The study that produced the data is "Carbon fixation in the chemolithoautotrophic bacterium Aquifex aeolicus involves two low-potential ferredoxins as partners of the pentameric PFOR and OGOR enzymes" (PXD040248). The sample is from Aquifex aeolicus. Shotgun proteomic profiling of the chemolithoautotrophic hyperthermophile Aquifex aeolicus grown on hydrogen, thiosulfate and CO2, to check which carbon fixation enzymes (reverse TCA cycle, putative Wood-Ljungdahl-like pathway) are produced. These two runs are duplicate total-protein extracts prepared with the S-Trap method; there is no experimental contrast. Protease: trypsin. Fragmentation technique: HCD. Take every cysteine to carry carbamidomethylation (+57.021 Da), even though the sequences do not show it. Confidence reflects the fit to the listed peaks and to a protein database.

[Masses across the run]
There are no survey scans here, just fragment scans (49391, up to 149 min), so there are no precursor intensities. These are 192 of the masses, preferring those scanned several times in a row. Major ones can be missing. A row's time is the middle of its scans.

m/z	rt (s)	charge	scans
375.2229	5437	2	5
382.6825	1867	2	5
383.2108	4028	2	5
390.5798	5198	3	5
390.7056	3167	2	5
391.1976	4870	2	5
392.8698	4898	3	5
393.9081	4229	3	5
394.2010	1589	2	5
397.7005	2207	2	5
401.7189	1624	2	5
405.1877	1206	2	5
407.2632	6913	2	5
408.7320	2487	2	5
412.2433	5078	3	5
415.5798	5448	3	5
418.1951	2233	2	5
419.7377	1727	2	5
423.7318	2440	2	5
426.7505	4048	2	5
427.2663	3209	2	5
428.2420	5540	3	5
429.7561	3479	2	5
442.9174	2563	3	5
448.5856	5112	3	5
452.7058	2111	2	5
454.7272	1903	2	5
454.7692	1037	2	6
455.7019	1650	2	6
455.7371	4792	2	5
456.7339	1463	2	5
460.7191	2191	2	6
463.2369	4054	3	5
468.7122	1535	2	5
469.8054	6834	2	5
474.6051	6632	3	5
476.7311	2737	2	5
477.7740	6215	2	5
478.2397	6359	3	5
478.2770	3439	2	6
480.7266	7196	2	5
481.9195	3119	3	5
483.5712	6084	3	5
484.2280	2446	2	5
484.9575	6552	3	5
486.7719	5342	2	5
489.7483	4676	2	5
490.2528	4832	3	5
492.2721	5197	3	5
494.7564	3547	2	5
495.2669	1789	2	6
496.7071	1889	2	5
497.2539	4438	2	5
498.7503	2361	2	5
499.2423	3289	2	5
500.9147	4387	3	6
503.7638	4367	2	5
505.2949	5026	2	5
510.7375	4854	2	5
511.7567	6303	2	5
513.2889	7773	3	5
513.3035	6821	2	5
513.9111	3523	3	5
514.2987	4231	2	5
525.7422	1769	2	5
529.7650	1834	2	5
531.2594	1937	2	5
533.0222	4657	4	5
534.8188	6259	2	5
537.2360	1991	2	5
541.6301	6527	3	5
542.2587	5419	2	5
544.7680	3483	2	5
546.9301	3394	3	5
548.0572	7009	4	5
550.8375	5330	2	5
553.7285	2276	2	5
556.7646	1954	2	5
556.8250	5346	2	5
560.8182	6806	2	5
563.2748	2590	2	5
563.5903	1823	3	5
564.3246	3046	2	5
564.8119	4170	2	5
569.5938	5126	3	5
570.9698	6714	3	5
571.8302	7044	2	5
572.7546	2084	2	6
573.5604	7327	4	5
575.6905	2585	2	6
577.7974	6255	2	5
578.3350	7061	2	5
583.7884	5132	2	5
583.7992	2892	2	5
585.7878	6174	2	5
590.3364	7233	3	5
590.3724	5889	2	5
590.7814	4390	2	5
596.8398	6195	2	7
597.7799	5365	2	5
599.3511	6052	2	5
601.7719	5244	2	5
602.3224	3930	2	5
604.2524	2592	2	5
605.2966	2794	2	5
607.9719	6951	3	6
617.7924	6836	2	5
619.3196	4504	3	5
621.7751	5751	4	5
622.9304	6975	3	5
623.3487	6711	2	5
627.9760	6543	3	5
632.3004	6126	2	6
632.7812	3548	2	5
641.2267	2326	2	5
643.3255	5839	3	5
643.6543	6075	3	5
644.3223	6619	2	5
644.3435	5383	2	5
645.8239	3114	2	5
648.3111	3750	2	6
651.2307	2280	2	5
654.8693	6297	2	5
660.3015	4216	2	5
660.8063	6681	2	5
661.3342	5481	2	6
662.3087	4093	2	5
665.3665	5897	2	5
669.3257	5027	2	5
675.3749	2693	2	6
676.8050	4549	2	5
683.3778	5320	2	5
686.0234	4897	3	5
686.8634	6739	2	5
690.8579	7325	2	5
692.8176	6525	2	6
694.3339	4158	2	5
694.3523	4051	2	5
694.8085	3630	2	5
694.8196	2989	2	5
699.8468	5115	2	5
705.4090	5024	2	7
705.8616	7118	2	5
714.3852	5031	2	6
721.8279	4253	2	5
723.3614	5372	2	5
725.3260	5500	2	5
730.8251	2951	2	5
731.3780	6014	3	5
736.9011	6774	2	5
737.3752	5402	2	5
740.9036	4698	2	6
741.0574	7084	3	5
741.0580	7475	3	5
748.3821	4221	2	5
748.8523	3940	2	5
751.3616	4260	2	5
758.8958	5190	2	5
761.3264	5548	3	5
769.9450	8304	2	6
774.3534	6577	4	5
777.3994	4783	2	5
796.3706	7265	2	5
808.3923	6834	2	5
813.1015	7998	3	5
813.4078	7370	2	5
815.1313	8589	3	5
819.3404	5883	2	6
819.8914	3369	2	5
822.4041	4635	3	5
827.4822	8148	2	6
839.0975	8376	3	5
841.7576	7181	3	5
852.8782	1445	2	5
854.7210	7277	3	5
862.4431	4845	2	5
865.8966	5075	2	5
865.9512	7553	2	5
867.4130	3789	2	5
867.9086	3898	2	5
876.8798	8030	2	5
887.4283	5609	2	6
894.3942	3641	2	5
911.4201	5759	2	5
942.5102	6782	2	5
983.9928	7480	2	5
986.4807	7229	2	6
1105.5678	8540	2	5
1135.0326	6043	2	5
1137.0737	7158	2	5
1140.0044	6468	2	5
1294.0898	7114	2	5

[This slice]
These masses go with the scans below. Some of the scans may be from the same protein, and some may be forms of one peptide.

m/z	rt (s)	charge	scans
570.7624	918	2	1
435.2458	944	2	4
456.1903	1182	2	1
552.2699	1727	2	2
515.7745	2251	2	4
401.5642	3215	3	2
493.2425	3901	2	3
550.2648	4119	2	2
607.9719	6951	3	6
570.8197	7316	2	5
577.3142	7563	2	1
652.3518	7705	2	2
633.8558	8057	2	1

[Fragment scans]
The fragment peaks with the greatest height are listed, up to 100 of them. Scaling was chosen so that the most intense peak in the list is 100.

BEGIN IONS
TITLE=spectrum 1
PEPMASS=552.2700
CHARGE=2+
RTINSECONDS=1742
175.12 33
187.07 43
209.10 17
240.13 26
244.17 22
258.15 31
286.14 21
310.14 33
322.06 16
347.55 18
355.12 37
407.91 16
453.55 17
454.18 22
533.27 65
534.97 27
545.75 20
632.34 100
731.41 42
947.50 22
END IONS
Identified fragments:
175.12  y1
533.27  y4
632.34  y5
731.41  y6
187.07  b2
355.12  b4-18
286.14  internal GEV
Possible peptides:
1. EGGEVVQETR (firm, 99%)
Source protein: Aspartyl/glutamyl-tRNA(Asn/Gln) amidotransferase subunit B (gatB, O66766)

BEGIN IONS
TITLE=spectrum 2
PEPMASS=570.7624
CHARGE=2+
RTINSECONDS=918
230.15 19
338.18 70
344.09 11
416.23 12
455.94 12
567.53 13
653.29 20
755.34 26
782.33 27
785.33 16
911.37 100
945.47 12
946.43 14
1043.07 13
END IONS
Identified fragments:
338.18  y2
653.29  y5
782.33  y6
911.37  y7
230.15  b2
785.33  b7-18
Possible peptides:
1. TKEEAEDYR (firm, 99%)
Source protein: Aspartyl/glutamyl-tRNA(Asn/Gln) amidotransferase subunit B (gatB, O66766)

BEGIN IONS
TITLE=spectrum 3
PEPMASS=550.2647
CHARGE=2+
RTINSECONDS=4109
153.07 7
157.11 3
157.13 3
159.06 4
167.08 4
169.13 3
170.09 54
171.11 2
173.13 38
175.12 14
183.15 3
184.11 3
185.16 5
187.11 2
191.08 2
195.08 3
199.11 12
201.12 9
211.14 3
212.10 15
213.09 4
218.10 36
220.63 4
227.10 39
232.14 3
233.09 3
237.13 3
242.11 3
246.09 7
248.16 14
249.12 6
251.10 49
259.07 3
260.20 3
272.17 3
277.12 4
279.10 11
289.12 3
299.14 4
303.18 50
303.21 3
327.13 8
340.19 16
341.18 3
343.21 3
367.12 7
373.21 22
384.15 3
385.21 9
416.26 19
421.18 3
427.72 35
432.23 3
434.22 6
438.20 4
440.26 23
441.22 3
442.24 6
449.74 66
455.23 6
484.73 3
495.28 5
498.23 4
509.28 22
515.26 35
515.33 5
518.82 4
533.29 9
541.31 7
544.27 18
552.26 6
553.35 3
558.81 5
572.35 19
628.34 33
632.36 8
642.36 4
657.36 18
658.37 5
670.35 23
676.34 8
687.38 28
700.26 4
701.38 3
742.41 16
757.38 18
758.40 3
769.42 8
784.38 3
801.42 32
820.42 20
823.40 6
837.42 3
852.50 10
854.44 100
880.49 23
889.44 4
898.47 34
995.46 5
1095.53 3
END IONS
Identified fragments:
175.12  y1
303.18  y2
515.26  y4
628.34  y5
757.38  y6
854.44  y7
427.72  y7^2
246.09  b2
157.11  y1-18
498.23  y4-17
249.12  y4-18^2
484.73  y8-17^2
218.10  a2
340.19  internal PEL
552.26  internal PELPD
Possible peptides:
1. NMPELPDQR (firm, 99%)
Source protein: Aspartyl/glutamyl-tRNA(Asn/Gln) amidotransferase subunit B (gatB, O66766)

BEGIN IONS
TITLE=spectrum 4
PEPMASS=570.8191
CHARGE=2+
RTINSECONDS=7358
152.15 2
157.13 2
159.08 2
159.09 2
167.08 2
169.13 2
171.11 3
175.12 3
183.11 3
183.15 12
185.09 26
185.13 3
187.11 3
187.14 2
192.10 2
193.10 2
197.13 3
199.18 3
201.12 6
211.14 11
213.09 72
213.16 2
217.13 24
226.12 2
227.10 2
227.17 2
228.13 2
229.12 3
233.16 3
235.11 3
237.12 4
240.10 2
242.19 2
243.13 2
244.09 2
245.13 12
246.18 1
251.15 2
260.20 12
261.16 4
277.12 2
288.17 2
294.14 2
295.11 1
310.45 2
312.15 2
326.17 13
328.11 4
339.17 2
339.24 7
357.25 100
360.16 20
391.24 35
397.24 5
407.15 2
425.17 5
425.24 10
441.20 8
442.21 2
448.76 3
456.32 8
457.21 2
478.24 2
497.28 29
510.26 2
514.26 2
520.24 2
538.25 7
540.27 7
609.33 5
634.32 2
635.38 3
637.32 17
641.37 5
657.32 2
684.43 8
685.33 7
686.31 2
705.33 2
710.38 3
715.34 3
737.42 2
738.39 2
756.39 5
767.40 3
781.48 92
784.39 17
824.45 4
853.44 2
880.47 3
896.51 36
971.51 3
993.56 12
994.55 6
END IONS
Identified fragments:
260.20  y2
357.25  y3
456.32  y4
684.43  y6
781.48  y7
391.24  y7^2
896.51  y8
448.76  y8^2
993.56  y9
497.28  y9^2
245.13  b2
360.16  b3
457.21  b4
784.39  b7
242.19  y2-18
339.24  y3-18
217.13  a2
756.39  a7
169.13  internal VP-28
183.15  internal PL-28
185.09  internal PD-28
197.13  internal VP
201.12  internal DL-28
211.14  internal PL
213.09  internal PD
213.16  internal LV
229.12  internal DL
326.17  internal PDL
328.11  internal DPD
425.17  internal PDPD
425.24  internal PDLV
441.20  internal DPDL
538.25  internal PDPDL
637.32  internal PDPDLV
Possible peptides:
1. FPDPDLVPLK (firm, 99%)
Source protein: Aspartyl/glutamyl-tRNA(Asn/Gln) amidotransferase subunit B (gatB, O66766)

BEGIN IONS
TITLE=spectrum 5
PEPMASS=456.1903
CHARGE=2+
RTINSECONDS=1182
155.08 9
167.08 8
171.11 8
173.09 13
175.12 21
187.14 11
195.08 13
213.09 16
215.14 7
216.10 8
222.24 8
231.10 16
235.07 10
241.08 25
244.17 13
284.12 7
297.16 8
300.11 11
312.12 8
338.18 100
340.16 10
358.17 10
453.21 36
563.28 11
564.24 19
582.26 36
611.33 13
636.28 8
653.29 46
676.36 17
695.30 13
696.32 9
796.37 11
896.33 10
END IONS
Identified fragments:
175.12  y1
338.18  y2
453.21  y3
582.26  y4
653.29  y5
564.24  y4-18
241.08  b2-18
312.12  b3-18
231.10  a2
Possible peptides:
1. EEAEDYR (firm, 99%)
Source protein: Aspartyl/glutamyl-tRNA(Asn/Gln) amidotransferase subunit B (gatB, O66766)

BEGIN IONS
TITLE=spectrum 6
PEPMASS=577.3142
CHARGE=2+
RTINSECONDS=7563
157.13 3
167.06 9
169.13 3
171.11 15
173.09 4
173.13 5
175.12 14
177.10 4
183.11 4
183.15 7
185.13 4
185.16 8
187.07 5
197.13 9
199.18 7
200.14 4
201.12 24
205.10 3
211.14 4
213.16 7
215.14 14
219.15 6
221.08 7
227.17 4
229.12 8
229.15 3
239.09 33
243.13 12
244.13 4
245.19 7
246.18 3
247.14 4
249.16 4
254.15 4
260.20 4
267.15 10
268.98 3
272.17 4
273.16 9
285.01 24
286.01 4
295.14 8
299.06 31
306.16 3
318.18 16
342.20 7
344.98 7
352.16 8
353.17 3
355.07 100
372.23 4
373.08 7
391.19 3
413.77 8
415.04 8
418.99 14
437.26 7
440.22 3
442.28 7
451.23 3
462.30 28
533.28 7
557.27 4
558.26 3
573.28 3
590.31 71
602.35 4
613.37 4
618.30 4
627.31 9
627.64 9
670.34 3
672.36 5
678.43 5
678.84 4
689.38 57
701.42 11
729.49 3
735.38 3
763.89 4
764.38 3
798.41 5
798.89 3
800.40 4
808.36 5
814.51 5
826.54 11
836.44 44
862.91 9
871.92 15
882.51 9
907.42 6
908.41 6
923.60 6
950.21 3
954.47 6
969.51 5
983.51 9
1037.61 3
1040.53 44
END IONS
Identified fragments:
175.12  y1
306.16  y2
533.28  y4
590.31  y5
689.38  y6
836.44  y7
983.51  y8
1040.53  y9
171.11  b2
318.18  b3
573.28  y5-17
352.16  internal GFF
451.23  internal GFFV
Possible peptides:
1. IGFFVGQVMR (firm, 99%)
Source protein: Aspartyl/glutamyl-tRNA(Asn/Gln) amidotransferase subunit B (gatB, O66766)

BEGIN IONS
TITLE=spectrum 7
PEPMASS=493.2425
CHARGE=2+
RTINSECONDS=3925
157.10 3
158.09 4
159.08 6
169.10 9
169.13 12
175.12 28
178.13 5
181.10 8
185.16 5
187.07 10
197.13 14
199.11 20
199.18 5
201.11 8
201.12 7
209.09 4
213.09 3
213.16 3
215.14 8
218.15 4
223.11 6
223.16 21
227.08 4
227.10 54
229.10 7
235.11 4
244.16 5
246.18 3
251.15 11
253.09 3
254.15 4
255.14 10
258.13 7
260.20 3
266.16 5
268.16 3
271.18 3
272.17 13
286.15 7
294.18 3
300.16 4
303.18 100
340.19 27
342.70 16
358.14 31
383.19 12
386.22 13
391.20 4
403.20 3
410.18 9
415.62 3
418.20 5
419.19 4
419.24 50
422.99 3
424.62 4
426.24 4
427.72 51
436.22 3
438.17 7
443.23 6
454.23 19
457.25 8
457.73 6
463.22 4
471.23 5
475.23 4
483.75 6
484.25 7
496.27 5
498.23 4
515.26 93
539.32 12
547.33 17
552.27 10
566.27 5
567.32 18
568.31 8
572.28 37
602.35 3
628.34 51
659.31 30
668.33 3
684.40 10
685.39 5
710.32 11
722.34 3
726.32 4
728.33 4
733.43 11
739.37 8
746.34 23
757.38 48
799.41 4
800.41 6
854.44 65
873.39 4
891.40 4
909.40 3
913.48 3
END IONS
Against scan 3, the neutral mass is about 114.04 Da lighter. Shared peaks include scan 3's y1, y2, y4, y5, y6, y7 and y7^2.
Identified fragments:
175.12  y1
303.18  y2
418.20  y3
515.26  y4
258.13  y4^2
628.34  y5
757.38  y6
854.44  y7
427.72  y7^2
229.10  b2
358.14  b3
471.23  b4
158.09  y1-17
286.15  y2-17
498.23  y4-17
739.37  y6-18
201.11  a2
443.23  a4
199.11  internal PE-28
209.09  internal PE-18
213.09  internal PD
227.10  internal PE
340.19  internal PEL
454.23  internal LPDQ
552.27  internal PELPD
Possible peptides:
1. MPELPDQR (firm, 99%)
Source protein: Aspartyl/glutamyl-tRNA(Asn/Gln) amidotransferase subunit B (gatB, O66766)

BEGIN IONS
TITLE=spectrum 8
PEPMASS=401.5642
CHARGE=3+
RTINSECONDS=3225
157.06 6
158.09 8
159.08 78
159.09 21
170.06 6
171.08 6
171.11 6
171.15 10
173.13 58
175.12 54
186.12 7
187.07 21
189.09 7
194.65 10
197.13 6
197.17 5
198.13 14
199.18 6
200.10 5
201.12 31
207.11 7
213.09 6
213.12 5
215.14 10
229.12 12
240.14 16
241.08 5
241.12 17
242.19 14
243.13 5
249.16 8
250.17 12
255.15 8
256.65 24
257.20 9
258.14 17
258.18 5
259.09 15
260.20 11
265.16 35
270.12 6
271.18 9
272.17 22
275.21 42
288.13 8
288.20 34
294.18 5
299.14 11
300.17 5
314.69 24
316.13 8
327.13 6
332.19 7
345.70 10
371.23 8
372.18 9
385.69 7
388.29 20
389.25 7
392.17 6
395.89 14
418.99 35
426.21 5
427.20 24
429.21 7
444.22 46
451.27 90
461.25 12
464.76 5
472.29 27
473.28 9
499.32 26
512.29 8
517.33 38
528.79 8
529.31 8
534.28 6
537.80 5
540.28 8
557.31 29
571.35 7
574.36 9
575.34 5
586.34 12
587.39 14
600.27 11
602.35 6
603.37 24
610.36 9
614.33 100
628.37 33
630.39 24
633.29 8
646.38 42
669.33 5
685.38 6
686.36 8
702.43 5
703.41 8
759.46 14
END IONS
Identified fragments:
275.21  y2
388.29  y3
194.65  y3^2
517.33  y4
646.38  y5
759.46  y6
537.80  y8^2
258.14  b2
444.22  b3
557.31  b4
528.79  b8^2
257.20  y2-18
258.18  y2-17
499.32  y4-18
250.17  y4-18^2
628.37  y5-18
314.69  y5-18^2
371.23  y6-18^2
464.76  y7-17^2
240.14  b2-18
241.12  b2-17
426.21  b3-18
427.20  b3-17
540.28  b4-17
669.33  b5-17
395.89  precursor-17^3
372.18  internal IEE
429.21  internal EWI
159.09  imm W
Possible peptides:
1. KEWIEEIKK (firm, 99%)
Source protein: Aspartyl/glutamyl-tRNA(Asn/Gln) amidotransferase subunit B (gatB, O66766)

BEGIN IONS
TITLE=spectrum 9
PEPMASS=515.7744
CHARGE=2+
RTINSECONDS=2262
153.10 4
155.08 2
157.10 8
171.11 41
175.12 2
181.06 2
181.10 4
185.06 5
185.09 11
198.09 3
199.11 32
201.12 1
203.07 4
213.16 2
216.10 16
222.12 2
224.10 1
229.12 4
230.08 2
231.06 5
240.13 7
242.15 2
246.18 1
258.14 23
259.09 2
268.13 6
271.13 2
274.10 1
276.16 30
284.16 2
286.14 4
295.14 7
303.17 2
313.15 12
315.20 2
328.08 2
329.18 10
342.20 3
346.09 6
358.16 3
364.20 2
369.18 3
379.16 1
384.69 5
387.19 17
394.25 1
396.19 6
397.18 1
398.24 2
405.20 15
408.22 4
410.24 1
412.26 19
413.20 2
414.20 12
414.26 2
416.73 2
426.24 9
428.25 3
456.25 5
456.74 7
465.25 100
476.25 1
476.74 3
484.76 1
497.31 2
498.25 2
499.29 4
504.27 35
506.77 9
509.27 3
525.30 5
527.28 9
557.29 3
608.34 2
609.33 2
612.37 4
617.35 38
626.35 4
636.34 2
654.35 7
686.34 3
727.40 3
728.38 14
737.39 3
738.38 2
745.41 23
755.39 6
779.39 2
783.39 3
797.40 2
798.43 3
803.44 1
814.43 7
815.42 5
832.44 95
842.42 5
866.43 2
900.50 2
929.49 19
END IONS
Identified fragments:
276.16  y2
405.20  y3
504.27  y4
617.35  y5
745.41  y6
832.44  y7
416.73  y7^2
929.49  y8
465.25  y8^2
199.11  b2
286.14  b3
414.20  b4
527.28  b5
626.35  b6
755.39  b7
387.19  y3-18
727.40  y6-18
728.38  y6-17
364.20  y6-18^2
814.43  y7-18
815.42  y7-17
456.25  y8-18^2
456.74  y8-17^2
181.10  b2-18
268.13  b3-18
396.19  b4-18
509.27  b5-18
608.34  b6-18
609.33  b6-17
737.39  b7-18
171.11  a2
258.14  a3
499.29  a5
506.77  precursor-18^2
157.10  internal PS-28
185.09  internal PS
198.09  internal SQ-18
201.12  internal VE-28
213.16  internal IV
216.10  internal SQ
229.12  internal VE
242.15  internal QI
259.09  internal EE
295.14  internal PSQ-18
313.15  internal PSQ
329.18  internal SQI
342.20  internal IVE
358.16  internal VEE
426.24  internal PSQI
428.25  internal SQIV
654.35  internal PSQIVE
Possible peptides:
1. TPSQIVEEK (firm, 99%)
Source protein: Aspartyl/glutamyl-tRNA(Asn/Gln) amidotransferase subunit B (gatB, O66766)

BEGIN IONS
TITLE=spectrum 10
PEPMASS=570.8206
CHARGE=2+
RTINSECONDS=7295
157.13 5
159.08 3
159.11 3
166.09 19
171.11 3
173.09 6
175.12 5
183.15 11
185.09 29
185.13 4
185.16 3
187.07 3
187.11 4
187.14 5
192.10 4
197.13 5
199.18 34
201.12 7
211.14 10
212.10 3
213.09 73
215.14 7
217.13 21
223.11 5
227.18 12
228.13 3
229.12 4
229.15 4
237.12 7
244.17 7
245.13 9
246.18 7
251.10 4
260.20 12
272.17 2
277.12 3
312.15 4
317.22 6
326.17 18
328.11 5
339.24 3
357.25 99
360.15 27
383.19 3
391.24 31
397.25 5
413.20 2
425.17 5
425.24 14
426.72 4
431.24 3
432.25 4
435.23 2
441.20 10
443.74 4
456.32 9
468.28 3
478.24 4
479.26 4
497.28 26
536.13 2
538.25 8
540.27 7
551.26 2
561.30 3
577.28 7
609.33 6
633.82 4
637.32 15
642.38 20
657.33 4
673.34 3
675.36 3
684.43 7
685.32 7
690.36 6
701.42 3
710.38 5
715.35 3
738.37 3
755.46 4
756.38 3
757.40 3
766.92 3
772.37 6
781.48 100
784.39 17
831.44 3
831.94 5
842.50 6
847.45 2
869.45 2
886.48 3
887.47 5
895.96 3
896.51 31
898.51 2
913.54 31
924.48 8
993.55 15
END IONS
The same precursor as scan 4. Shared peaks include that scan's y3, y4, y6, y7, y7^2, y8, y9 and y9^2.
Identified fragments:
260.20  y2
357.25  y3
456.32  y4
684.43  y6
781.48  y7
391.24  y7^2
896.51  y8
993.55  y9
497.28  y9^2
245.13  b2
360.15  b3
685.32  b6
784.39  b7
339.24  y3-18
217.13  a2
657.33  a6
183.15  internal PL-28
185.09  internal PD-28
197.13  internal VP
201.12  internal DL-28
211.14  internal PL
213.09  internal PD
229.12  internal DL
326.17  internal PDL
328.11  internal DPD
425.17  internal PDPD
425.24  internal PDLV
441.20  internal DPDL
538.25  internal PDPDL
637.32  internal PDPDLV
Possible peptides:
1. FPDPDLVPLK (firm, 99%)
Source protein: Aspartyl/glutamyl-tRNA(Asn/Gln) amidotransferase subunit B (gatB, O66766)

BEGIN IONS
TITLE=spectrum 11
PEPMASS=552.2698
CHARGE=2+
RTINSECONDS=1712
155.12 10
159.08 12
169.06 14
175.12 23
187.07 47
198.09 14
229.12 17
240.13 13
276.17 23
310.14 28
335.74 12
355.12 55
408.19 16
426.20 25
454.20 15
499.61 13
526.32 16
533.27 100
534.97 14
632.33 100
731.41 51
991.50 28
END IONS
The same precursor as scan 1. The peaks in common include scan 1's b2, y1, y4, y5 and y6.
Identified fragments:
175.12  y1
276.17  y2
533.27  y4
632.33  y5
731.41  y6
187.07  b2
169.06  b2-18
355.12  b4-18
454.20  b5-18
159.08  a2
229.12  internal EV
Possible peptides:
1. EGGEVVQETR (firm, 99%)
Source protein: Aspartyl/glutamyl-tRNA(Asn/Gln) amidotransferase subunit B (gatB, O66766)

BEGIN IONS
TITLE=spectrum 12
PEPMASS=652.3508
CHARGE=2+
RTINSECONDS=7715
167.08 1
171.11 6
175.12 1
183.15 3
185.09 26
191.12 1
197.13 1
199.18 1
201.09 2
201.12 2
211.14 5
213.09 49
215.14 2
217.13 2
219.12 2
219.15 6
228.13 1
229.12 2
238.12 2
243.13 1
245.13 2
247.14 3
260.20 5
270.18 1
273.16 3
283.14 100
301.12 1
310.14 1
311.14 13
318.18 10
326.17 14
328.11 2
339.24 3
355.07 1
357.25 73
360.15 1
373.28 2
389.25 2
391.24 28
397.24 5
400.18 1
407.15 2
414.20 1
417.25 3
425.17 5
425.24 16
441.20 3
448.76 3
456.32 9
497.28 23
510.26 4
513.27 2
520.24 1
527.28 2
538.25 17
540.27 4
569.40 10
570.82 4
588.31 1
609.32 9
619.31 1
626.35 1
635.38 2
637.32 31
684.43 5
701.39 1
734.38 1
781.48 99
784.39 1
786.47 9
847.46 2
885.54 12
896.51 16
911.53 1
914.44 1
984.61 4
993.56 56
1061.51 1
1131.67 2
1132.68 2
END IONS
Compared with scan 10, this peptide measures about 163.06 Da heavier. The peaks in common include that scan's y3, y4, y6, y7, y7^2, y8, y9 and y9^2.
Identified fragments:
260.20  y2
357.25  y3
456.32  y4
569.40  y5
684.43  y6
781.48  y7
391.24  y7^2
896.51  y8
448.76  y8^2
993.56  y9
497.28  y9^2
570.82  y10^2
311.14  b2
339.24  y3-18
283.14  a2
183.15  internal PL-28
185.09  internal PD-28
197.13  internal VP
201.12  internal DL-28
211.14  internal PL
213.09  internal PD
217.13  internal FP-28
229.12  internal DL
245.13  internal FP
310.14  internal PDP
326.17  internal PDL
328.11  internal DPD
360.15  internal FPD
425.17  internal PDPD
425.24  internal PDLV
441.20  internal DPDL
538.25  internal PDPDL
635.38  internal PDLVPL
637.32  internal PDPDLV
Possible peptides:
1. YFPDPDLVPLK (firm, 99%)
Source protein: Aspartyl/glutamyl-tRNA(Asn/Gln) amidotransferase subunit B (gatB, O66766)

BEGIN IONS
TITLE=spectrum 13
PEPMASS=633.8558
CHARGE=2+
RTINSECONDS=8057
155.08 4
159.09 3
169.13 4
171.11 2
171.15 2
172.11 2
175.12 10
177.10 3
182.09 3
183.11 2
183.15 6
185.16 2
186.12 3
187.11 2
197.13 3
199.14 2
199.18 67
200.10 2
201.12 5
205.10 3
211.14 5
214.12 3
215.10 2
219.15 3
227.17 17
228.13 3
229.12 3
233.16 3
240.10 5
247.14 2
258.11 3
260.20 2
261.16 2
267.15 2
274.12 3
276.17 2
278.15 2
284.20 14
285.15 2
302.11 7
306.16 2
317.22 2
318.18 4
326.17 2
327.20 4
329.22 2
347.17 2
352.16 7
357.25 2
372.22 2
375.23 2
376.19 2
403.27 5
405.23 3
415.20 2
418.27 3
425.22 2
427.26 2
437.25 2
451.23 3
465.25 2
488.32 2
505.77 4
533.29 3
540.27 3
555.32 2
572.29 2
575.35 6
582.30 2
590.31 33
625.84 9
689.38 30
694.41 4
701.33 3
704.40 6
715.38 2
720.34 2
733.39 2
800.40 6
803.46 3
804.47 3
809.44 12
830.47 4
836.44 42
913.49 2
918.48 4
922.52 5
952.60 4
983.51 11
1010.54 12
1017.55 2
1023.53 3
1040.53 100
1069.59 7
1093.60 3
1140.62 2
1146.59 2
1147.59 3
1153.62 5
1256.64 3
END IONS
Compared with scan 6, the neutral mass is about 113.08 Da heavier. The peaks in common include scan 6's y1, y2, y4, y5, y6, y7, y8 and y9. Shifted by that mass: that scan's b2 to 284.20 (b3 here).
Identified fragments:
175.12  y1
306.16  y2
405.23  y3
533.29  y4
590.31  y5
689.38  y6
836.44  y7
983.51  y8
1040.53  y9
1153.62  y10
227.17  b2
284.20  b3
199.18  a2
171.11  internal IG
177.10  internal GF-28
205.10  internal GF
219.15  internal FV-28
228.13  internal QV
247.14  internal FV
285.15  internal VGQ
318.18  internal IGF
352.16  internal GFF
451.23  internal GFFV
465.25  internal IGFF
Possible peptides:
1. LIGFFVGQVMR (firm, 99%)
Source protein: Aspartyl/glutamyl-tRNA(Asn/Gln) amidotransferase subunit B (gatB, O66766)
Likely interfering peptide: VVQVQPVEVDVESLVTR, 3+, precursor 632.69. Ions: b2 199.14, y2 276.17, b3 327.20, y3 375.23, y4 488.32, y5 575.35, y6 704.40, y7 803.46, y8 918.48, y9 1017.55, y10 1146.59

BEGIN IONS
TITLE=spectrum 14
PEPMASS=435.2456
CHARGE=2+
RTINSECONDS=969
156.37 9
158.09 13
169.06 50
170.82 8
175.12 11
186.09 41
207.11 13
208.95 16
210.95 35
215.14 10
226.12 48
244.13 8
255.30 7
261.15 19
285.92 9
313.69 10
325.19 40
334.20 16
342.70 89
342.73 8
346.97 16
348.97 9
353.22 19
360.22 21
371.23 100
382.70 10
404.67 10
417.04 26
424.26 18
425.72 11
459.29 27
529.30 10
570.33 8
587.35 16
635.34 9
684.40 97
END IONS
Identified fragments:
261.15  y2
360.22  y3
459.29  y4
587.35  y5
684.40  y6
342.70  y6^2
186.09  b2
244.13  y2-17
570.33  y5-17
334.20  y6-17^2
169.06  b2-17
158.09  a2
226.12  internal PQ
325.19  internal PQV
424.26  internal PQVV
Possible peptides:
1. ANPQVVNK (firm, 99%)
Source protein: Aspartyl/glutamyl-tRNA(Asn/Gln) amidotransferase subunit B (gatB, O66766)

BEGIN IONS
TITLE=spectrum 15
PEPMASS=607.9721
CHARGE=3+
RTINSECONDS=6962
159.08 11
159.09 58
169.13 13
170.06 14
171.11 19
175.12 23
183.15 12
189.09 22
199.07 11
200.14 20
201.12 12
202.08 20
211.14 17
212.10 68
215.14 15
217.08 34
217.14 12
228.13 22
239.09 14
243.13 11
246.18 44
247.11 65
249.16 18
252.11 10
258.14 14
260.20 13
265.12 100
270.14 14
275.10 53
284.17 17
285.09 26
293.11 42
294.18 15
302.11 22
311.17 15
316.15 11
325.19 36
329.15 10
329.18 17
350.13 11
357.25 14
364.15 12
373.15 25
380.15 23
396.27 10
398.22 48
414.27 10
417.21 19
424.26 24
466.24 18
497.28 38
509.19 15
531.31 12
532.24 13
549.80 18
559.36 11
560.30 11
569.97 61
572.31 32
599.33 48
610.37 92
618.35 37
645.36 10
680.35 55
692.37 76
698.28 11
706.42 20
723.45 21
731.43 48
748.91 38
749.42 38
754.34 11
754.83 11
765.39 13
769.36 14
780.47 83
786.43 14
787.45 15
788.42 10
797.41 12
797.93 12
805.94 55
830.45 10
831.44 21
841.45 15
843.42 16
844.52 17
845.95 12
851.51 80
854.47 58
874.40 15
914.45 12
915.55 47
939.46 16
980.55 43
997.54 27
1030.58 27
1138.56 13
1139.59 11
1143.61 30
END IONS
Identified fragments:
284.17  y2
398.22  y3
497.28  y4
610.37  y5
723.45  y6
780.47  y7
851.51  y8
980.55  y9
1143.61  y10
572.31  y10^2
680.35  y12^2
765.39  y14^2
293.11  b2
350.13  b3
706.42  y6-17
275.10  b2-18
532.24  b5-18
265.12  a2
258.14  internal GLS
364.15  internal YEA
380.15  internal SEY
509.19  internal SEYE
Possible peptides:
1. EYGLSEYEAGILVNHK (firm, 99%)
Source protein: Aspartyl/glutamyl-tRNA(Asn/Gln) amidotransferase subunit B (gatB, O66766)

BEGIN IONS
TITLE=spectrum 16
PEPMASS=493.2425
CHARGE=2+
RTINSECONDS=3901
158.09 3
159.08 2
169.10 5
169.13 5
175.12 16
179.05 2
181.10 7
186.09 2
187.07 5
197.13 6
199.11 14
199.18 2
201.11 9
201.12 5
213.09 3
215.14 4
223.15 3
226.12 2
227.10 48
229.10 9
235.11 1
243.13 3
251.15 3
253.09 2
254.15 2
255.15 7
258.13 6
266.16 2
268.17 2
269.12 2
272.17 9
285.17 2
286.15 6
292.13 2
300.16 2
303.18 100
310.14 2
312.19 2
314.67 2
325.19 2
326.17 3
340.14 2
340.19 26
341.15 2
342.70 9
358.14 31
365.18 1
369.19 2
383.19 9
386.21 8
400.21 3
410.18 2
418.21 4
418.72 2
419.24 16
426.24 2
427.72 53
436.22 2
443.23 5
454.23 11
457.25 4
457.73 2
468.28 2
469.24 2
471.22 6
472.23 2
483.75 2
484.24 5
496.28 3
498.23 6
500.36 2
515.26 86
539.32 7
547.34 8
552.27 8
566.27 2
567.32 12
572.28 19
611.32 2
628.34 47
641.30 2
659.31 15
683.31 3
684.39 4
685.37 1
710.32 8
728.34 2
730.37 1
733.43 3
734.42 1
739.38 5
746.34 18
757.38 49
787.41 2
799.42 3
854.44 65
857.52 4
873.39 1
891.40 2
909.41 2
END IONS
The same precursor as scan 7 and at about the same time. The peaks in common include scan 7's y2, y3, y4, y4^2, y5, y6, y7 and y7^2.
Identified fragments:
175.12  y1
303.18  y2
418.21  y3
515.26  y4
258.13  y4^2
628.34  y5
314.67  y5^2
757.38  y6
854.44  y7
427.72  y7^2
229.10  b2
358.14  b3
471.22  b4
683.31  b6
158.09  y1-17
285.17  y2-18
286.15  y2-17
498.23  y4-17
611.32  y5-17
739.38  y6-18
418.72  y7-18^2
201.11  a2
443.23  a4
484.24  precursor-18^2
199.11  internal PE-28
213.09  internal PD
215.14  internal EL-28
227.10  internal PE
243.13  internal EL
326.17  internal LPD
340.19  internal PEL
454.23  internal LPDQ
552.27  internal PELPD
Possible peptides:
1. MPELPDQR (firm, 99%)
Source protein: Aspartyl/glutamyl-tRNA(Asn/Gln) amidotransferase subunit B (gatB, O66766)

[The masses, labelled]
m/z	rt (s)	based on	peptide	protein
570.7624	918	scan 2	TKEEAEDYR	gatB
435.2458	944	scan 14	ANPQVVNK	gatB
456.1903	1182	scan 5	EEAEDYR	gatB
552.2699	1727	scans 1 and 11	EGGEVVQETR	gatB
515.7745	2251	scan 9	TPSQIVEEK	gatB
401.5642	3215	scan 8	KEWIEEIKK	gatB
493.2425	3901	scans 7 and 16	MPELPDQR	gatB
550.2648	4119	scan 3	NMPELPDQR	gatB
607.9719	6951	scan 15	EYGLSEYEAGILVNHK	gatB
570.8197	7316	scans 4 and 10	FPDPDLVPLK	gatB
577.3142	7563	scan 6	IGFFVGQVMR	gatB
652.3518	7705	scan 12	YFPDPDLVPLK	gatB
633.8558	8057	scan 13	LIGFFVGQVMR	gatB

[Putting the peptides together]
- Scans 1, 2, 3, 4, 5, 6, 7, 8, 9, 10, 11, 12, 13, 14, 15 and 16: 13 peptides of Aspartyl/glutamyl-tRNA(Asn/Gln) amidotransferase subunit B (gatB, O66766). These scans cover residues 240-249, 263-282, 285-302, 309-324, 402-410, 446-456 and 462-469 of its 478 residues.